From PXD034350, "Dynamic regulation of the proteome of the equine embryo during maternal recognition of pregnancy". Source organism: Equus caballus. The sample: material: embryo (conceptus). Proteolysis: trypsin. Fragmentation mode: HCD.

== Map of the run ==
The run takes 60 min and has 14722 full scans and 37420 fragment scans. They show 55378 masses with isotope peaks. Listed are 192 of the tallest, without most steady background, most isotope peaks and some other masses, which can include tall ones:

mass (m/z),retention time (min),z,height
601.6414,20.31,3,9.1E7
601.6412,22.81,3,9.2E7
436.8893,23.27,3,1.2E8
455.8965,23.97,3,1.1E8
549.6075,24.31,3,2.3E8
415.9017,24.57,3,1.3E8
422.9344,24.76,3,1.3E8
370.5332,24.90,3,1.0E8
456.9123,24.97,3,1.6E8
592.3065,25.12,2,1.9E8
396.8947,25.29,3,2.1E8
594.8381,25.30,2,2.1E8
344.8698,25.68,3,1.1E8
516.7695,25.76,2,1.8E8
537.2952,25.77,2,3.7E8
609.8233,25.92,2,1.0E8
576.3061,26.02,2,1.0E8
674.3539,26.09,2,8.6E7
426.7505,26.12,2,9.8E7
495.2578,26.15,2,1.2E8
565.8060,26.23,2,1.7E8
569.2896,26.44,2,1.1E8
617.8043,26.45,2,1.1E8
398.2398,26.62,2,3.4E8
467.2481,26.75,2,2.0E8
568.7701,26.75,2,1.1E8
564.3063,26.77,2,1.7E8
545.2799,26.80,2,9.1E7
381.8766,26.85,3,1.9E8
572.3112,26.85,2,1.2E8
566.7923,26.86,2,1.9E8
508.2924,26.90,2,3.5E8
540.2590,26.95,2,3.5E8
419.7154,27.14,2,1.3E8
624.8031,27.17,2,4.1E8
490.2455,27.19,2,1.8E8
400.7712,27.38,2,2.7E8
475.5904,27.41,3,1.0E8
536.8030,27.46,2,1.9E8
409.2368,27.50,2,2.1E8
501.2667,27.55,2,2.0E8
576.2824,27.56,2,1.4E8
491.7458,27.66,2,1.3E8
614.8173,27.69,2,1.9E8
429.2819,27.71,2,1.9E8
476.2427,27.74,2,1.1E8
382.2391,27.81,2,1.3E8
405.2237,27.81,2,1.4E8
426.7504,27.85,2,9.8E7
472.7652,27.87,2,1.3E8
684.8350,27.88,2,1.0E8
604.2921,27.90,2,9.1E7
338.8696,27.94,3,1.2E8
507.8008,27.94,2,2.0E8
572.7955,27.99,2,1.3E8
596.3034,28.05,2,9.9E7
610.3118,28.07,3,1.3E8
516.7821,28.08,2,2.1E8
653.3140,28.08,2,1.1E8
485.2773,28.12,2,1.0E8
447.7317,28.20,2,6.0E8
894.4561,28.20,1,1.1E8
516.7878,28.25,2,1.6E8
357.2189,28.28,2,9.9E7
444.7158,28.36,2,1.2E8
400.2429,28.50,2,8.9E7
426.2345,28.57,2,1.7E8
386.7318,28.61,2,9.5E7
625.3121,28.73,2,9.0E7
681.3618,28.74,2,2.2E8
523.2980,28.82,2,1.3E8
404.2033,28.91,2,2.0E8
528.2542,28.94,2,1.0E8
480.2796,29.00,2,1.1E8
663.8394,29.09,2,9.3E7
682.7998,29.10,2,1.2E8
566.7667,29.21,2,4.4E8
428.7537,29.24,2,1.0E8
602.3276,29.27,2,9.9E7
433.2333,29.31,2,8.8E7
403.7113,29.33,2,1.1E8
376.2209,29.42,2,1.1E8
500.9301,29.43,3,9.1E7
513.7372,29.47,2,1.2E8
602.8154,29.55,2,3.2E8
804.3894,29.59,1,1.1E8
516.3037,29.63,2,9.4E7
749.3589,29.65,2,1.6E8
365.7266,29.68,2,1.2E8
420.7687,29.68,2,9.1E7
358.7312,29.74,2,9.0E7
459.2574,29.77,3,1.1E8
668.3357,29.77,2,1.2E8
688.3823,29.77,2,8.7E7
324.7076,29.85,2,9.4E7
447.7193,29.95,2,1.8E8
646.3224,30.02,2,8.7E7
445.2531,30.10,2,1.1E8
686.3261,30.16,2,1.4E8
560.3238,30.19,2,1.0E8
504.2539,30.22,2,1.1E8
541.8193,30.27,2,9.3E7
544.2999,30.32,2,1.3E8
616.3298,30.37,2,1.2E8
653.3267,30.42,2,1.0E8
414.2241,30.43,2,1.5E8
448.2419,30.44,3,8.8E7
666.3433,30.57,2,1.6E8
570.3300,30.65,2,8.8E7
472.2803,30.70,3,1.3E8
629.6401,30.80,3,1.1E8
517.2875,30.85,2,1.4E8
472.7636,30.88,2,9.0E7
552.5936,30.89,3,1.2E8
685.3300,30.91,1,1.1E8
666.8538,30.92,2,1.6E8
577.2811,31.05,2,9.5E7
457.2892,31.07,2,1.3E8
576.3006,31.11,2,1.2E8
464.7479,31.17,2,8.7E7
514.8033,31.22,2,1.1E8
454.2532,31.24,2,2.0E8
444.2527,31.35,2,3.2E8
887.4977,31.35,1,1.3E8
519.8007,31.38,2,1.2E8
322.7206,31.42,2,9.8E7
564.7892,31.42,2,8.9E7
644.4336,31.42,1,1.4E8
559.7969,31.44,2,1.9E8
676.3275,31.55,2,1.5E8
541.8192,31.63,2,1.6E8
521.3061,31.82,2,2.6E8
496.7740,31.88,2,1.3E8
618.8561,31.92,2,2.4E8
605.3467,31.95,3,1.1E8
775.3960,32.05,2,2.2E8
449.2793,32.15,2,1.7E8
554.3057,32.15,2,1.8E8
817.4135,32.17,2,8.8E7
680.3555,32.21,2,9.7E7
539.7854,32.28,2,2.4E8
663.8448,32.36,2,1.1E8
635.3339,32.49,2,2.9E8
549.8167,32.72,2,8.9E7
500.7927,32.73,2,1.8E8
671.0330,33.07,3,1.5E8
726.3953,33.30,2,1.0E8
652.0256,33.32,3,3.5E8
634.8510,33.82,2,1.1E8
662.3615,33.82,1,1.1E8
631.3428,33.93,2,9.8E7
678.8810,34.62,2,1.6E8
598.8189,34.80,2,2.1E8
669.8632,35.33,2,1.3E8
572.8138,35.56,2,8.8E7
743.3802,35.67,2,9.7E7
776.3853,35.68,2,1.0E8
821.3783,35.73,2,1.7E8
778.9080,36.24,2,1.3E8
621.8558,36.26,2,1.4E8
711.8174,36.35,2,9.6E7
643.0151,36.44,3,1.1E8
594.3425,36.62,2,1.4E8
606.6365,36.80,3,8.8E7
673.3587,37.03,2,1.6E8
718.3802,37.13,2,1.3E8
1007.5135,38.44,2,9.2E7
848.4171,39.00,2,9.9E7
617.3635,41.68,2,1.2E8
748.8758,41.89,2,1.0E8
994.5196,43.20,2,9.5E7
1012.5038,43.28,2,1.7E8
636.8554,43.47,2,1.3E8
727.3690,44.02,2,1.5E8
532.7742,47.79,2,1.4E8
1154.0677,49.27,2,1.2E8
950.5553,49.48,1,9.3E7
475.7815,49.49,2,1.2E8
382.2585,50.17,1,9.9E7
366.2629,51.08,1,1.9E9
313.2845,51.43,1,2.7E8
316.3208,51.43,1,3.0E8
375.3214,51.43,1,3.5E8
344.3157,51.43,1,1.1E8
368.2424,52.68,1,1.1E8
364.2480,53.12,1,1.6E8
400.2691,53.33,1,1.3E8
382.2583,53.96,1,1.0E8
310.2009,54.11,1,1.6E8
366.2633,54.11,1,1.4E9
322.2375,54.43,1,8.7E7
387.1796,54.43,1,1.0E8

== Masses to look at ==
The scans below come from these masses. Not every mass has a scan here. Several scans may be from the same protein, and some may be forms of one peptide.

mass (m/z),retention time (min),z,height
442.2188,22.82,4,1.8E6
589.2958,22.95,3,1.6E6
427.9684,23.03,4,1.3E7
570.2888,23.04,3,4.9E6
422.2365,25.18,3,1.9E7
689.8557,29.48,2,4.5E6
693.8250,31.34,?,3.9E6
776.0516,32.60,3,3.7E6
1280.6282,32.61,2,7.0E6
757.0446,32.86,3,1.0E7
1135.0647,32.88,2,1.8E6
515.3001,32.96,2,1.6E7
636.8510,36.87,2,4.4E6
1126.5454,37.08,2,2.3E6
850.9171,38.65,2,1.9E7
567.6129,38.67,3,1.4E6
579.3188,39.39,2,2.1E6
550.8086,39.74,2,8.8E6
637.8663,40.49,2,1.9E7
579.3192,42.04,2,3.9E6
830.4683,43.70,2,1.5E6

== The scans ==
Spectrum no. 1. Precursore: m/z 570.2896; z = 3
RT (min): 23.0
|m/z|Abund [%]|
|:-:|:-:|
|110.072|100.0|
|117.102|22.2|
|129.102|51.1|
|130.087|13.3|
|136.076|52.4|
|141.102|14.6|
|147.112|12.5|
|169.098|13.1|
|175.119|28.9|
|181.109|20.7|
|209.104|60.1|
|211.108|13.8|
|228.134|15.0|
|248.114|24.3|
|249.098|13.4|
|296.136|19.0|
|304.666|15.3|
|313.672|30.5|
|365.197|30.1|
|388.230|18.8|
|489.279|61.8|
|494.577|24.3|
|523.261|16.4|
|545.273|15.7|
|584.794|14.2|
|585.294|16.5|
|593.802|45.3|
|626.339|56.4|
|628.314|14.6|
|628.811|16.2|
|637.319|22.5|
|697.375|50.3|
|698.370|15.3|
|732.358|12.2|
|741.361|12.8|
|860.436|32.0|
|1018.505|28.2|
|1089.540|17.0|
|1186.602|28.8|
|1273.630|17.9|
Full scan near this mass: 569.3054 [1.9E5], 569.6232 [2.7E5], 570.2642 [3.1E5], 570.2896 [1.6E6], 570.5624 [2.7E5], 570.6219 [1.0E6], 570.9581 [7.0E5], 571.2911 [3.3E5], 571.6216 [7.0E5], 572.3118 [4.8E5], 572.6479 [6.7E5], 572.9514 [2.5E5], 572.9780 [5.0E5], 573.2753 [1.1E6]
Assignments: y(1) +R at 175.12 | y(3) +VN at 388.23 | y(4) +T at 489.28 | y(5) +H at 626.34 | y(5)++ at 313.67 | y(6) +A at 697.38 | y(7) +Y at 860.44 | y(9) +GT at 1018.51 | y(10) +A at 1089.54 | y(10)++ at 545.27 | y(11) +P at 1186.60 | y(11)++ at 593.80 | y(12) +S at 1273.63 | y(12)++ at 637.32 | y(14)++ +HA at 741.36 | y(14)+++ at 494.58 | b(2) +VQ at 228.13 | b(3) +H at 365.20 | b(5) +AS at 523.26 | y(5)-H2O++ at 304.67 | y(11)-H2O++ at 584.79 | y(11)-NH3++ at 585.29 | y(12)-H2O++ at 628.31 | y(12)-NH3++ at 628.81 | y(14)-H2O++ at 732.36 | b(2)-NH3 at 211.11 | int(PA-CO) at 141.10 | int(PA) at 169.10 | int(HA-CO) at 181.11 | int(HA) at 209.10 | int(HAS) at 296.14 | immonium H at 110.07 | immonium Y at 136.08
ID: VQHASPAGTYAHTVNR
Estimated confidence: 99%
Protein: Alkaline phosphatase (F6V551)

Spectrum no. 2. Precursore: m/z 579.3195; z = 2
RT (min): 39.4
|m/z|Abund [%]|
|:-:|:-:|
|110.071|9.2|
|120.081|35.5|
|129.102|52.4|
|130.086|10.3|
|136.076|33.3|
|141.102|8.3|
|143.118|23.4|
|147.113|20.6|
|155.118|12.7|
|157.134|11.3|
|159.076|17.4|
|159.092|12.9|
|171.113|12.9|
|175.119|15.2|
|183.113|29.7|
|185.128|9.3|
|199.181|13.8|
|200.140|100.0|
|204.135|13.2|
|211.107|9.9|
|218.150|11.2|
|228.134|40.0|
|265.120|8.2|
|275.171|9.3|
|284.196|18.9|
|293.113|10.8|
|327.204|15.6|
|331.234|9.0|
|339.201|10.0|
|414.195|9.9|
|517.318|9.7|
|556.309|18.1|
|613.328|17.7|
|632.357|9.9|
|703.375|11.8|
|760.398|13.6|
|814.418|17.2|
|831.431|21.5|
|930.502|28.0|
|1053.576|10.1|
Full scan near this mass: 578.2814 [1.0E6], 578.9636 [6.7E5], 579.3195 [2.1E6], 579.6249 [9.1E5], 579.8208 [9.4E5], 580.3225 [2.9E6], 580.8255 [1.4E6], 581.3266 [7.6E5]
Assignments: y(1) +K at 147.11 | y(2) +A at 218.15 | y(3) +L at 331.23 | y(4) +W at 517.32 | y(5) +E(cam) at 703.38 | y(6) +Q at 831.43 | y(7) +V at 930.50 | b(2) +NL at 228.13 | b(3) +V at 327.20 | y(1)-H2O at 129.10 | y(1)-NH3 at 130.09 | y(6)-NH3 at 814.42 | b(2)-NH3 at 211.11 | a(2) at 200.14 | int(LA-CO) at 157.13 | int(LA) at 185.13 | immonium W at 159.09
ID: NLVQE(cam)WLAK
Estimated confidence: 90%
Protein: Alkaline phosphatase (F6V551)

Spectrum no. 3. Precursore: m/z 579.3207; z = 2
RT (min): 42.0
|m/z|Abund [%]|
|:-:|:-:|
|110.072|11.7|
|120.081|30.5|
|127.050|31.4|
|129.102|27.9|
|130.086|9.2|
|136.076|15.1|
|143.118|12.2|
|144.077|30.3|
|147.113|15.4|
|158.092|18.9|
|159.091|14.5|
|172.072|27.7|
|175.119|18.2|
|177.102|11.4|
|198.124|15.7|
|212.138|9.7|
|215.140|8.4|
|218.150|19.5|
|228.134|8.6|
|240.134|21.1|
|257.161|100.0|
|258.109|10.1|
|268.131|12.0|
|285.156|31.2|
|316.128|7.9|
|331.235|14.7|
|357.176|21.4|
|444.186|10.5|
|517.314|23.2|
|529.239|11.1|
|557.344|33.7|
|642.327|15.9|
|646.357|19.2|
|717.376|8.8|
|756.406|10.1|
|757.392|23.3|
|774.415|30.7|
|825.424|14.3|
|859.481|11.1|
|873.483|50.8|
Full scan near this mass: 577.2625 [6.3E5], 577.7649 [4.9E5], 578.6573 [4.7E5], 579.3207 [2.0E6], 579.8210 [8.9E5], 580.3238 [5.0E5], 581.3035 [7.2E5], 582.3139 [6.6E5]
Same precursor as scan 2, but 3 min later. A modification may sit on another residue here, which would move the fragments between the two sites. Shared peaks include scan 2's y(1), y(2), y(3) and y(4).
Assignments: y(1) +K at 147.11 | y(2) +A at 218.15 | y(3) +L at 331.24 | y(4) +W at 517.31 | y(5) +E at 646.36 | y(6) +Q at 774.42 | y(7) +V at 873.48 | b(1) +(cam)-N at 172.07 | b(2) +L at 285.16 | y(1)-H2O at 129.10 | y(1)-NH3 at 130.09 | y(6)-H2O at 756.41 | y(6)-NH3 at 757.39 | b(2)-NH3 at 268.13 | a(1) at 144.08 | a(2) at 257.16 | int(VQ) at 228.13 | int(QE) at 258.11 | int(EW) at 316.13 | int(VQE) at 357.18 | int(QEW) at 444.19 | immonium W at 159.09
ID: (cam)-NLVQEWLAK
Estimated confidence: 85%
Protein: Alkaline phosphatase (F6V551)

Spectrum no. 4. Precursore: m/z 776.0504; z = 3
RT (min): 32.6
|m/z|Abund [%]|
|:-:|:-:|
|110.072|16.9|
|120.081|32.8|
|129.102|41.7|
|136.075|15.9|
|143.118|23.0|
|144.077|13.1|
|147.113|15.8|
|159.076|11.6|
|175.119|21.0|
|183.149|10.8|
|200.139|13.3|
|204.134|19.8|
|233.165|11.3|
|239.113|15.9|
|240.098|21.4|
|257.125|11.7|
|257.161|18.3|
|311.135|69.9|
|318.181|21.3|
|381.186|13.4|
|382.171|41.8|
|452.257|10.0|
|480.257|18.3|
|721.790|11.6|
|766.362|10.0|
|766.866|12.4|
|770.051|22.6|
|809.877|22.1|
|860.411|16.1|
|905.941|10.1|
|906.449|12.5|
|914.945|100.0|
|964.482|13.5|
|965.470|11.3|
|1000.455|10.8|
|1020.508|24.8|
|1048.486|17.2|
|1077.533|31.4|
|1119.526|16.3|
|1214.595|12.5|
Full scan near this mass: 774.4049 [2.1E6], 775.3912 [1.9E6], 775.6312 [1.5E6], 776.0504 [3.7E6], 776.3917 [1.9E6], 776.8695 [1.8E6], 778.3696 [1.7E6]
Assignments: y(1) +R at 175.12 | y(9) at 1020.51 | y(10) +G at 1077.53 | y(11) +H at 1214.60 | y(14)++ +SET at 766.36 | y(15)++ +S at 809.88 | y(17)++ +PL at 914.95 | y(18)++ +V at 964.48 | b(2) +QQ at 257.13 | y(17)-H2O++ at 905.94 | b(2)-H2O at 239.11 | b(2)-NH3 at 240.10 | b(3)-NH3 at 311.14 | b(4)-H2O at 381.19 | b(4)-NH3 at 382.17 | b(5)-H2O at 480.26 | parent-H2O+++ at 770.05 | int(AVF) at 318.18 | immonium H at 110.07 | immonium F at 120.08 | y(14)++ isotope at 766.87 | y(17)-H2O++ isotope at 906.45
ID: QQAAVPLSSETHGGE(cam)DVAVFAR
Estimated confidence: 20%
Alternative assignments: QQAAVPLSSETHGGED(cam)VAVFAR (confidence 20%)
The site of the modification is ambiguous.
Protein: Alkaline phosphatase (F6V551), if the peptide is right

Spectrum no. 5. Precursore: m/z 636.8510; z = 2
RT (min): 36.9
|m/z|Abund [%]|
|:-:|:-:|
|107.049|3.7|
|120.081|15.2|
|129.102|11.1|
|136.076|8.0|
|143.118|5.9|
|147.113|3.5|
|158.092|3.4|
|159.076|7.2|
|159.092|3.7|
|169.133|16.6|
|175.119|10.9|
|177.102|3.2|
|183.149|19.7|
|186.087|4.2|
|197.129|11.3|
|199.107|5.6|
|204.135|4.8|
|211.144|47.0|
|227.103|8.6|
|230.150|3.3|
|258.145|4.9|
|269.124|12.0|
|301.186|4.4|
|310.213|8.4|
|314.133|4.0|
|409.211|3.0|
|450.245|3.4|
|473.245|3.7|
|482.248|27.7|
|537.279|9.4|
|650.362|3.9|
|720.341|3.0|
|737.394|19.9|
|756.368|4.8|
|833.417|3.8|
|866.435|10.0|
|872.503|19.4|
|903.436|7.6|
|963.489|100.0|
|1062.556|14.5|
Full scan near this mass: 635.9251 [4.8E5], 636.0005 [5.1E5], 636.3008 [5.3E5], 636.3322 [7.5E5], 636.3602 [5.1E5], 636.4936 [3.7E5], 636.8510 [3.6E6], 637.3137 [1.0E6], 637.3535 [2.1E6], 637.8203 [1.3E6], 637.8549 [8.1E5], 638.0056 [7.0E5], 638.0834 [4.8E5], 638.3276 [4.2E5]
Assignments: y(1) +R at 175.12 | y(4) +GFA at 450.25 | y(5) +S at 537.28 | y(6) +I at 650.36 | y(7) +S at 737.39 | y(8) +E at 866.44 | y(9) +P at 963.49 | y(9)++ at 482.25 | y(10) +V at 1062.56 | b(2) +LP at 211.14 | b(3) +V at 310.21 | y(1)-NH3 at 158.09 | y(9)-H2O++ at 473.25 | a(2) at 183.15 | int(PV-CO) at 169.13 | int(PV) at 197.13 | int(PE-CO) at 199.11 | int(PE) at 227.10 | int(ISG) at 258.15 | int(PES) at 314.13 | immonium F at 120.08
ID: LPVPESISGFAR
Estimated confidence: 99%
Protein: CDGSH iron-sulfur domain-containing protein 2 (CISD2, A0A9L0TJ72)

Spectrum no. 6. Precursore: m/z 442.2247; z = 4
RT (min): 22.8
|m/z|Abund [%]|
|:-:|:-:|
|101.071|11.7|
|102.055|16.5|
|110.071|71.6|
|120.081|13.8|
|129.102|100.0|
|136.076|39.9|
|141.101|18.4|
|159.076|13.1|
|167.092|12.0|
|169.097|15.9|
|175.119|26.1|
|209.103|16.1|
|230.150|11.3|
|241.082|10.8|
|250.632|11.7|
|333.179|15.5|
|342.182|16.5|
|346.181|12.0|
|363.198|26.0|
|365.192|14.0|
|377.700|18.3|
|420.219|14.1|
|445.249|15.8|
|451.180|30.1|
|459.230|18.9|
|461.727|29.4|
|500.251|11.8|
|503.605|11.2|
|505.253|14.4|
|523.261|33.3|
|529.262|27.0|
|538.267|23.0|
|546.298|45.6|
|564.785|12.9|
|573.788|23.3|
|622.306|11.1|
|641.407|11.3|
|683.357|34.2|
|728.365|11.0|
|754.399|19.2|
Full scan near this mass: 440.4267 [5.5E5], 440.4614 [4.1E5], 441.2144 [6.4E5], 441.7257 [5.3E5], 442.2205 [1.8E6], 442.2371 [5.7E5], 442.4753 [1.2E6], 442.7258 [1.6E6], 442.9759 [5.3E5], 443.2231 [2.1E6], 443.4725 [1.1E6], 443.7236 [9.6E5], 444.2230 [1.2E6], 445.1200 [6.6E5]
Assignments: no ion series assigned
ID: no reliable match

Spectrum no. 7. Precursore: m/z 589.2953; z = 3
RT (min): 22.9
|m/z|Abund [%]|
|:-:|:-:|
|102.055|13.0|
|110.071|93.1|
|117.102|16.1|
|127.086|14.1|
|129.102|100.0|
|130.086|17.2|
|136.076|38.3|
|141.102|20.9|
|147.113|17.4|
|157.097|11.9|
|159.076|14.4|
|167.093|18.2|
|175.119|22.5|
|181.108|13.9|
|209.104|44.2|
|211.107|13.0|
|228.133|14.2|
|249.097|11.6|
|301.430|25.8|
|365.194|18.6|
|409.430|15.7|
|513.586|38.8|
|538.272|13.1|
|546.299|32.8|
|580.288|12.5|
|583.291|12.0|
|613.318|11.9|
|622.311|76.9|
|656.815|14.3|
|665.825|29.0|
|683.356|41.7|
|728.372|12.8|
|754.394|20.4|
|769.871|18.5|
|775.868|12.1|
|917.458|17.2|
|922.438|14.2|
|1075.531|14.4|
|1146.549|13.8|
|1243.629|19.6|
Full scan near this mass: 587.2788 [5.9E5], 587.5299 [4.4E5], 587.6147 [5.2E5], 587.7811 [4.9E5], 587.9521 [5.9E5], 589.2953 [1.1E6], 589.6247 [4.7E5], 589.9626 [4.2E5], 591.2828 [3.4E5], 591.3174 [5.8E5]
Assignments: no ion series assigned
ID: unassigned

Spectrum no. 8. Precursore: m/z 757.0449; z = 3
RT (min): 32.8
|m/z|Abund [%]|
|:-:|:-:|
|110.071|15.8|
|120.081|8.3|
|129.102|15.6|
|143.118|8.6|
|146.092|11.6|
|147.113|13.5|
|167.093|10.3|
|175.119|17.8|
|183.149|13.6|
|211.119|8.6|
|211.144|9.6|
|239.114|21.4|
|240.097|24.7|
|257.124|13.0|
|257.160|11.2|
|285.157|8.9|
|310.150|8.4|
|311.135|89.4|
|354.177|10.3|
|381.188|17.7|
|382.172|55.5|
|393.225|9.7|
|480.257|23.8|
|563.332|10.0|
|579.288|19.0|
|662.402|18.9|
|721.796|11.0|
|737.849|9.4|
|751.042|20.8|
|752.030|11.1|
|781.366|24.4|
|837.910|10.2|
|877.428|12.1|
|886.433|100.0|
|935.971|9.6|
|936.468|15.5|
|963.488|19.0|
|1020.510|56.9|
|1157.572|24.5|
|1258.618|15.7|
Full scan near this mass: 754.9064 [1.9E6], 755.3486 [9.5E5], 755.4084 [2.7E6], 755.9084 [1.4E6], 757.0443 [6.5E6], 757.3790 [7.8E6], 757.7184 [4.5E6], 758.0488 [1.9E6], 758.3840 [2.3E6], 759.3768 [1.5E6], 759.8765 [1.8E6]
Assignments: y(1) +R at 175.12 | y(3) +FA at 393.23 | y(5) +AV at 563.33 | y(6) +V at 662.40 | y(9) +GED at 963.49 | y(10) +G at 1020.51 | y(11) +H at 1157.57 | y(11)++ at 579.29 | y(12) +T at 1258.62 | y(14)++ +SE at 737.85 | y(15)++ +S at 781.37 | y(16)++ +L at 837.91 | y(17)++ +P at 886.43 | y(18)++ +V at 935.97 | b(2) +QQ at 257.12 | y(17)-H2O++ at 877.43 | b(2)-H2O at 239.11 | b(2)-NH3 at 240.10 | b(3)-H2O at 310.15 | b(3)-NH3 at 311.14 | b(4)-H2O at 381.19 | b(4)-NH3 at 382.17 | b(5)-H2O at 480.26 | parent-H2O+++ at 751.04 | int(PL-CO) at 183.15 | int(PL) at 211.14 | immonium H at 110.07 | immonium F at 120.08 | y(18)++ isotope at 936.47
ID: QQAAVPLSSETHGGEDVAVFAR
Estimated confidence: 99%
Protein: Alkaline phosphatase (F6V551)

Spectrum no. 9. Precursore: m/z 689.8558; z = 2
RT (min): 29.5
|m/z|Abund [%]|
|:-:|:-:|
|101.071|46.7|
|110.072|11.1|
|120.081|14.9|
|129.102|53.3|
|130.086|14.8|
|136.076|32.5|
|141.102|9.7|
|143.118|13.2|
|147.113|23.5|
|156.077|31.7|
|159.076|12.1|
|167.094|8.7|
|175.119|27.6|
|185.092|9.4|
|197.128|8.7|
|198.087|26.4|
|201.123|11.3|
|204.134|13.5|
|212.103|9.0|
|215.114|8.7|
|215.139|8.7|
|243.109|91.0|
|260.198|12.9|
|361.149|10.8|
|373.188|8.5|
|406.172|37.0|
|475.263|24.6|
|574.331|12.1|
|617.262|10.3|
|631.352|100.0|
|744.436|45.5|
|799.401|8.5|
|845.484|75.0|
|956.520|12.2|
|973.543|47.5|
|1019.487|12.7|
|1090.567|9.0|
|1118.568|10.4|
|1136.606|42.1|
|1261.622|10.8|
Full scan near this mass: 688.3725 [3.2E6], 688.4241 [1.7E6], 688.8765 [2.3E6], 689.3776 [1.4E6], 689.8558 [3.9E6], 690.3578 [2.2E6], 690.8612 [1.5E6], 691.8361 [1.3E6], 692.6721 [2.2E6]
Assignments: y(1) +R at 175.12 | y(5) at 475.26 | y(6) +V at 574.33 | y(7) +G at 631.35 | y(8) +I at 744.44 | y(9) +T at 845.48 | y(10) +Q at 973.54 | y(11) +Y at 1136.61 | b(2) +(cam)-AN at 243.11 | b(3) +Y at 406.17 | y(10)-NH3 at 956.52 | b(5)-H2O at 617.26 | a(1) at 101.07 | a(2) at 215.11 | int(SA) at 159.08 | int(TI-H2O) at 197.13 | int(TI) at 215.14 | immonium Y at 136.08
ID: (cam)-ANYQTIGVSAAAR
Estimated confidence: 70%
Protein: Alkaline phosphatase (F6V551), if the peptide is right

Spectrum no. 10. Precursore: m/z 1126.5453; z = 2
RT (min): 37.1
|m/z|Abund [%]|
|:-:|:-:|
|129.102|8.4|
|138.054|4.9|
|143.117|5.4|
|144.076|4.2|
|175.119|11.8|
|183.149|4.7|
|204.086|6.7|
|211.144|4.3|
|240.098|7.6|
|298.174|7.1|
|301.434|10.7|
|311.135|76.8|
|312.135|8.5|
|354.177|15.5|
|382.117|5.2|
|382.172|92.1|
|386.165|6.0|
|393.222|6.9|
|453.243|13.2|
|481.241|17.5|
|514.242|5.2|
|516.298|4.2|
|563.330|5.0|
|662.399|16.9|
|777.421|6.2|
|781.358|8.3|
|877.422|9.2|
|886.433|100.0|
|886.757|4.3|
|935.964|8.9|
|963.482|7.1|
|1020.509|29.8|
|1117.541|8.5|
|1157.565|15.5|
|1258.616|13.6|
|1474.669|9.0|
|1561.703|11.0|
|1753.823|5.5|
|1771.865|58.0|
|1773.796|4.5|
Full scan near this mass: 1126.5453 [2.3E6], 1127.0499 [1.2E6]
Against scan 8, the neutral mass is about 17.04 Da lighter. Recurring here: scan 8's y(6), y(9), y(10), y(11), y(12), y(15)++, y(17)++ and y(18)++.
Assignments: y(1) +R at 175.12 | y(3) +FA at 393.22 | y(5) +AV at 563.33 | y(6) +V at 662.40 | y(7) +D at 777.42 | y(9) +GE at 963.48 | y(10) +G at 1020.51 | y(11) +H at 1157.57 | y(12) +T at 1258.62 | y(14) +SE at 1474.67 | y(15) +S at 1561.70 | y(15)++ at 781.36 | y(17) +PL at 1771.87 | y(17)++ at 886.43 | y(18)++ +V at 935.96 | b(2) +(pyro)-QQ at 240.10 | b(3) +A at 311.14 | b(4) +A at 382.17 | b(5) +V at 481.24 | y(17)-H2O at 1753.82 | y(17)-H2O++ at 877.42 | a(4) at 354.18 | a(5) at 453.24 | parent-H2O++ at 1117.54 | int(PL-CO) at 183.15 | int(PL) at 211.14 | int(PLS) at 298.17
ID: (pyro)-QQAAVPLSSETHGGEDVAVFAR
Estimated confidence: 99%
Protein: Alkaline phosphatase (F6V551)

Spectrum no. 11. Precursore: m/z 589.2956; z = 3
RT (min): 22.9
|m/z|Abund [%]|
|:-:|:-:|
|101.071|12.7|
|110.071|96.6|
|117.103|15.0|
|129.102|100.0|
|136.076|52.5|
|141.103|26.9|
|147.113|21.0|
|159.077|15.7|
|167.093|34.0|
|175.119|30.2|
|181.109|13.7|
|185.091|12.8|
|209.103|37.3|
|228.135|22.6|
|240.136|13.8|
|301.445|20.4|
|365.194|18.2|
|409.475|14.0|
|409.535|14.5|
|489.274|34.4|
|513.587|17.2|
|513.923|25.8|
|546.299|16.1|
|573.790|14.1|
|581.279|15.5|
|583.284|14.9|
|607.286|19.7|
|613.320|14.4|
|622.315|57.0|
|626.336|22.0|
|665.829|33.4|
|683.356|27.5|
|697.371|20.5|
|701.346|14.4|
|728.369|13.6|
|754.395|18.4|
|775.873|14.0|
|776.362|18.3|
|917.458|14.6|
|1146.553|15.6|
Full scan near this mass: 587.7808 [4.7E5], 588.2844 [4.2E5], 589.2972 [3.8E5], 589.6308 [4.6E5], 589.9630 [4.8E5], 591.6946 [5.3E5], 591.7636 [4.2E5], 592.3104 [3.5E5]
Relative to scan 1, the neutral mass is about 57.02 Da heavier. Shared peaks include that scan's b(2), b(3), y(1) and y(4). Moved by the same mass, divided by the ion's charge: scan 1's y(5) to 683.36, y(6) to 754.40, y(7) to 917.46, y(10) to 1146.55, y(10)++ to 573.79.
Assignments: y(1) +R at 175.12 | y(4) +TVN at 489.27 | y(5) +H(cam) at 683.36 | y(6) +A at 754.40 | y(7) +Y at 917.46 | y(10) +AGT at 1146.55 | y(10)++ at 573.79 | y(11)++ +P at 622.32 | y(12)++ +S at 665.83 | y(13)++ +A at 701.35 | y(14)+++ +H at 513.59 | b(2) +VQ at 228.14 | b(3) +H at 365.19 | parent-H2O+++ at 583.28 | int(AS) at 159.08 | int(HA-CO) at 181.11 | int(SP) at 185.09 | int(HA) at 209.10 | immonium Q at 101.07 | immonium H at 110.07 | immonium Y at 136.08 | y(14)+++ isotope at 513.92
ID: VQHASPAGTYAH(cam)TVNR
Estimated confidence: 65%
Protein: Alkaline phosphatase (F6V551), if the peptide is right

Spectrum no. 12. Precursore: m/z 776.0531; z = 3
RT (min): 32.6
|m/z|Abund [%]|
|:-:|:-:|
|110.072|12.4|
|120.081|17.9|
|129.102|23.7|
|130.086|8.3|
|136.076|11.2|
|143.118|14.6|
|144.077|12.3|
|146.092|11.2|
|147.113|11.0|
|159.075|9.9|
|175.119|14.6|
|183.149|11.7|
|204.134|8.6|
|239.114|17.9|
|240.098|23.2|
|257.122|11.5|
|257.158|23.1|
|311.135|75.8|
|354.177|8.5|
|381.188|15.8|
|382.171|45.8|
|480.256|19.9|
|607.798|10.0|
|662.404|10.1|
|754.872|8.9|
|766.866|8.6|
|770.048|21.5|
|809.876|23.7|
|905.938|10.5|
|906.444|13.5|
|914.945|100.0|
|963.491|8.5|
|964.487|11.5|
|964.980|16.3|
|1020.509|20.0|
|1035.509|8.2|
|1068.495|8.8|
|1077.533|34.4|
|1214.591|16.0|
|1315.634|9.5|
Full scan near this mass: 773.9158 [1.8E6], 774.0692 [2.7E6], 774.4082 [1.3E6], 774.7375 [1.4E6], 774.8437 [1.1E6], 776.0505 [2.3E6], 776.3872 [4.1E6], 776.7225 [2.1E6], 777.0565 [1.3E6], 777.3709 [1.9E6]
Assignments: y(1) +R at 175.12 | y(6) at 662.40 | y(8) +ED(cam) at 963.49 | y(9) +G at 1020.51 | y(10) +G at 1077.53 | y(11) +H at 1214.59 | y(11)++ at 607.80 | y(12) +T at 1315.63 | y(15)++ +SSE at 809.88 | y(17)++ +PL at 914.95 | y(18)++ +V at 964.49 | y(20)++ +AA at 1035.51 | b(2) +QQ at 257.12 | y(17)-H2O++ at 905.94 | b(2)-H2O at 239.11 | b(2)-NH3 at 240.10 | b(3)-NH3 at 311.14 | b(4)-H2O at 381.19 | b(4)-NH3 at 382.17 | b(5)-H2O at 480.26 | parent-H2O+++ at 770.05 | immonium H at 110.07 | immonium F at 120.08 | y(17)-H2O++ isotope at 906.44 | y(18)++ isotope at 964.98
ID: QQAAVPLSSETHGGED(cam)VAVFAR
Estimated confidence: 35%
Alternative assignments: QQAAVPLSSETHGGE(cam)DVAVFAR (confidence 35%)
The site of the modification is ambiguous.
Protein: Alkaline phosphatase (F6V551), if the peptide is right

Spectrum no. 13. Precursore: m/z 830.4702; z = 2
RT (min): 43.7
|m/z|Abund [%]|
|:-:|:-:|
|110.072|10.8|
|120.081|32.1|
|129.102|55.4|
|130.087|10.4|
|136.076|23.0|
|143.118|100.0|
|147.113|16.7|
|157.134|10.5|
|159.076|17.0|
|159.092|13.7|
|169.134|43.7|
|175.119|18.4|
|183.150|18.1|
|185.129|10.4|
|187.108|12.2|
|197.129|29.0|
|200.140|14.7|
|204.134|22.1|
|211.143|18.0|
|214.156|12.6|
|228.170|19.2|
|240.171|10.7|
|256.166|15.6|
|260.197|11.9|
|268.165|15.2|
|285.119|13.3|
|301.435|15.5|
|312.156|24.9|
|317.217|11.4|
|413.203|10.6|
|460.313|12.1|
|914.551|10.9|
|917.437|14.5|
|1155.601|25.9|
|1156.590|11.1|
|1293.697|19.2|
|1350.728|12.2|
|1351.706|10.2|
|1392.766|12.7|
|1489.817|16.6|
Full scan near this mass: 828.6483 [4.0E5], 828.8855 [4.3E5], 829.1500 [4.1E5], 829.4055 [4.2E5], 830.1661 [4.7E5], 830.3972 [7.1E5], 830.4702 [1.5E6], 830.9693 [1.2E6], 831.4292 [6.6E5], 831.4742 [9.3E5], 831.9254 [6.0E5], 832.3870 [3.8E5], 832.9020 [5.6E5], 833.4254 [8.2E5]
Assignments: y(1) +K at 147.11 | y(2) +L at 260.20 | y(4) +TV at 460.31 | y(8) at 914.55 | y(11) +DTY at 1293.70 | y(12) +V at 1392.77 | y(13) +P at 1489.82 | b(2) +(cam)-IP at 268.17 | y(1)-H2O at 129.10 | y(1)-NH3 at 130.09 | a(1) at 143.12 | a(2) at 240.17 | int(PVD) at 312.16 | int(PVDT) at 413.20 | immonium Y at 136.08
ID: (cam)-IPVDTYNNILTVLK
Estimated confidence: 85%
Protein: Vacuolar protein sorting-associated protein 35 (VPS35, F6RC09)

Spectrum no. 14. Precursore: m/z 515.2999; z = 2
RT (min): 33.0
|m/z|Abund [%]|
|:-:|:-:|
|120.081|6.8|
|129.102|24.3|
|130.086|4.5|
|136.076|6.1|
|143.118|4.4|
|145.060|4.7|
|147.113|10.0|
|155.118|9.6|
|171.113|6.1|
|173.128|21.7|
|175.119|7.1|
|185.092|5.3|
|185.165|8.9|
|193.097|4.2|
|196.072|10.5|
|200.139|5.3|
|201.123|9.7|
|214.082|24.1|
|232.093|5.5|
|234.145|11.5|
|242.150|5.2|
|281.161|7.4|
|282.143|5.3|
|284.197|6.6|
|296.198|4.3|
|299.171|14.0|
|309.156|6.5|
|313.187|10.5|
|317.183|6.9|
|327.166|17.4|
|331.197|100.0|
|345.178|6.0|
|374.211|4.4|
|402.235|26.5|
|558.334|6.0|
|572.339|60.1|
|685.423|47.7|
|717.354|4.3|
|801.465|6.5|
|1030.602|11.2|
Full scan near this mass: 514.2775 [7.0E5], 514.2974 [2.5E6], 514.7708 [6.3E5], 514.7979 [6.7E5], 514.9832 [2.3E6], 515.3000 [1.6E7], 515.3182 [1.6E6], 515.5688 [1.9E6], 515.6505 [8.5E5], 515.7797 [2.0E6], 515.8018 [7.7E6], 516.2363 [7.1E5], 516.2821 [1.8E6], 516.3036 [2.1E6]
Assignments: y(1) +K at 147.11 | y(2) +S at 234.15 | y(3) +P at 331.20 | y(4) +A at 402.24 | y(6) +GL at 572.34 | y(7) +L at 685.42 | b(2) +GS at 145.06 | b(3) +S at 232.09 | b(4) +I at 345.18 | y(1)-H2O at 129.10 | y(1)-NH3 at 130.09 | y(3)-H2O at 313.19 | b(3)-H2O at 214.08 | b(4)-H2O at 327.17 | a(4) at 317.18 | int(LG-CO) at 143.12 | int(LG) at 171.11 | int(SI-CO) at 173.13 | int(PS) at 185.09 | int(SI) at 201.12 | int(GLA) at 242.15 | int(ILG) at 284.20
ID: GSSILGLAPSK
Estimated confidence: 99%
Protein: Alkaline phosphatase (F6V551)

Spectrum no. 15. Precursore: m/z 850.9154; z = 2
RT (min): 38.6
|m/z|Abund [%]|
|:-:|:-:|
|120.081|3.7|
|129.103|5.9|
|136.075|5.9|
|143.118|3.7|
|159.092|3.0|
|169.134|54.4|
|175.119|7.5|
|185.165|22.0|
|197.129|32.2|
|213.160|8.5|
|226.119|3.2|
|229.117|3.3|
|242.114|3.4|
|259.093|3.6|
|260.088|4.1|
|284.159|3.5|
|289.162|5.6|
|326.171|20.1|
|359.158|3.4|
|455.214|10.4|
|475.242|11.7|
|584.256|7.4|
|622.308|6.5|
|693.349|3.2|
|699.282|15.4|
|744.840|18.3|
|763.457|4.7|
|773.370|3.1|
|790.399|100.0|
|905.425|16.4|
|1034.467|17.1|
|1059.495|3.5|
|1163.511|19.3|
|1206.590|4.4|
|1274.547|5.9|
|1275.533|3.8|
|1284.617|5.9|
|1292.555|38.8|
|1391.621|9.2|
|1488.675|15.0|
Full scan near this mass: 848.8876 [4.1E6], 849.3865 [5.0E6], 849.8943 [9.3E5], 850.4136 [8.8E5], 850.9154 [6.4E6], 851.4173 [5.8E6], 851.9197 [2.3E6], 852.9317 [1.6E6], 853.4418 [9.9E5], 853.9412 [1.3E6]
Assignments: y(1) +R at 175.12 | y(2) +N at 289.16 | y(3) +W at 475.24 | y(4) +F at 622.31 | y(5) +A at 693.35 | y(6) +P at 790.40 | y(7) +D at 905.43 | y(8) +E at 1034.47 | y(9) +E at 1163.51 | y(10) +E at 1292.56 | y(11) +V at 1391.62 | y(12) +P at 1488.68 | y(12)++ at 744.84 | b(2) +VI at 213.16 | y(6)-NH3 at 773.37 | y(10)-H2O at 1274.55 | y(10)-NH3 at 1275.53 | a(2) at 185.17 | int(PV-CO) at 169.13 | int(PV) at 197.13 | int(VE) at 229.12 | int(EE) at 259.09 | int(PVE) at 326.17 | int(PVEE) at 455.21 | int(PVEEE) at 584.26 | int(PVEEED) at 699.28 | immonium F at 120.08 | immonium W at 159.09
ID: VIPVEEEDPAFWNR
Estimated confidence: 99%
Protein: Alkaline phosphatase (F6V551)

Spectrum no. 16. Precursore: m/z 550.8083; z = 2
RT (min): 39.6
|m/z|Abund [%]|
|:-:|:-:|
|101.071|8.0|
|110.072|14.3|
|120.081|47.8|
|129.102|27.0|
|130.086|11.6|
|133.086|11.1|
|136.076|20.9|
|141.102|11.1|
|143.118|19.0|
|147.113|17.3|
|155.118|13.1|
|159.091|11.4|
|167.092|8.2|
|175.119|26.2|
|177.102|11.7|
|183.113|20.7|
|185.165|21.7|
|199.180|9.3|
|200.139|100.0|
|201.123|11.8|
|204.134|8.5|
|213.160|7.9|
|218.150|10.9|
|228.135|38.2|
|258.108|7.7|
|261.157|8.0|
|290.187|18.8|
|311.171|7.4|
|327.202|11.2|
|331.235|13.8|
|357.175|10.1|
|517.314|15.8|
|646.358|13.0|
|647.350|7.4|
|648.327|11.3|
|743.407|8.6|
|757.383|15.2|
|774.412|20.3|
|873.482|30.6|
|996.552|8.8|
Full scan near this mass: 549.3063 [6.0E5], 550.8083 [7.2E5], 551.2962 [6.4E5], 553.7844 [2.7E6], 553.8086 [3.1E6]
Compared with scan 2, the neutral mass is about 57.02 Da lighter. Recurring here: scan 2's b(2), b(3), y(1), y(2), y(3) and y(4). Moved by the same mass: that scan's y(5) to 646.36, y(6) to 774.41, y(7) to 873.48.
Assignments: y(1) +K at 147.11 | y(2) +A at 218.15 | y(3) +L at 331.24 | y(4) +W at 517.31 | y(5) +E at 646.36 | y(6) +Q at 774.41 | y(7) +V at 873.48 | b(2) +NL at 228.14 | b(3) +V at 327.20 | y(1)-H2O at 129.10 | y(1)-NH3 at 130.09 | y(2)-NH3 at 201.12 | y(6)-NH3 at 757.38 | a(2) at 200.14 | int(LV-CO) at 185.17 | int(LV) at 213.16 | int(QE) at 258.11 | int(VQE) at 357.18 | immonium Q at 101.07 | immonium W at 159.09
ID: NLVQEWLAK
Estimated confidence: 99%
Protein: Alkaline phosphatase (F6V551)

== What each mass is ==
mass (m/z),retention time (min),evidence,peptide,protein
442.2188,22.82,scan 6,unknown,-
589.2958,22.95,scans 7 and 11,VQHASPAGTYAH(cam)TVNR (uncertain),"Alkaline phosphatase (F6V551), if the peptide is right"
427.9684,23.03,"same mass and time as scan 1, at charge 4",VQHASPAGTYAHTVNR,Alkaline phosphatase (F6V551)
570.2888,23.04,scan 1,VQHASPAGTYAHTVNR,Alkaline phosphatase (F6V551)
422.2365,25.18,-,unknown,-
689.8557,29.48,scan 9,(cam)-ANYQTIGVSAAAR (uncertain),"Alkaline phosphatase (F6V551), if the peptide is right"
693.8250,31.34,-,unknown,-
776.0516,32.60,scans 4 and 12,QQAAVPLSSETHGGED(cam)VAVFAR (only a guess),"Alkaline phosphatase (F6V551), if the peptide is right"
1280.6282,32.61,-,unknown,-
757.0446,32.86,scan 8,QQAAVPLSSETHGGEDVAVFAR,Alkaline phosphatase (F6V551)
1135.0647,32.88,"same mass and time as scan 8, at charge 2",QQAAVPLSSETHGGEDVAVFAR,Alkaline phosphatase (F6V551)
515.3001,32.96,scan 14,GSSILGLAPSK,Alkaline phosphatase (F6V551)
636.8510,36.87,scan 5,LPVPESISGFAR,CISD2
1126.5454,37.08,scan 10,(pyro)-QQAAVPLSSETHGGEDVAVFAR,Alkaline phosphatase (F6V551)
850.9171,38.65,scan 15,VIPVEEEDPAFWNR,Alkaline phosphatase (F6V551)
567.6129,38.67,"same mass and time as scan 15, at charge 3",VIPVEEEDPAFWNR,Alkaline phosphatase (F6V551)
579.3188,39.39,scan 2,NLVQE(cam)WLAK,Alkaline phosphatase (F6V551)
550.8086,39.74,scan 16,NLVQEWLAK,Alkaline phosphatase (F6V551)
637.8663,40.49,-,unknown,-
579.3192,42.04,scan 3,(cam)-NLVQEWLAK,Alkaline phosphatase (F6V551)
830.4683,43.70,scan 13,(cam)-IPVDTYNNILTVLK,VPS35

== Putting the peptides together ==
- Scans 1, 2, 3, 8, 10, 14, 15 and 16: 5 peptides of Alkaline phosphatase (F6V551). These scans cover residues 77-90, 227-242, 308-316, 447-457 and 497-518 of its 596 residues. Scans 4, 9, 11 and 12 may belong here too.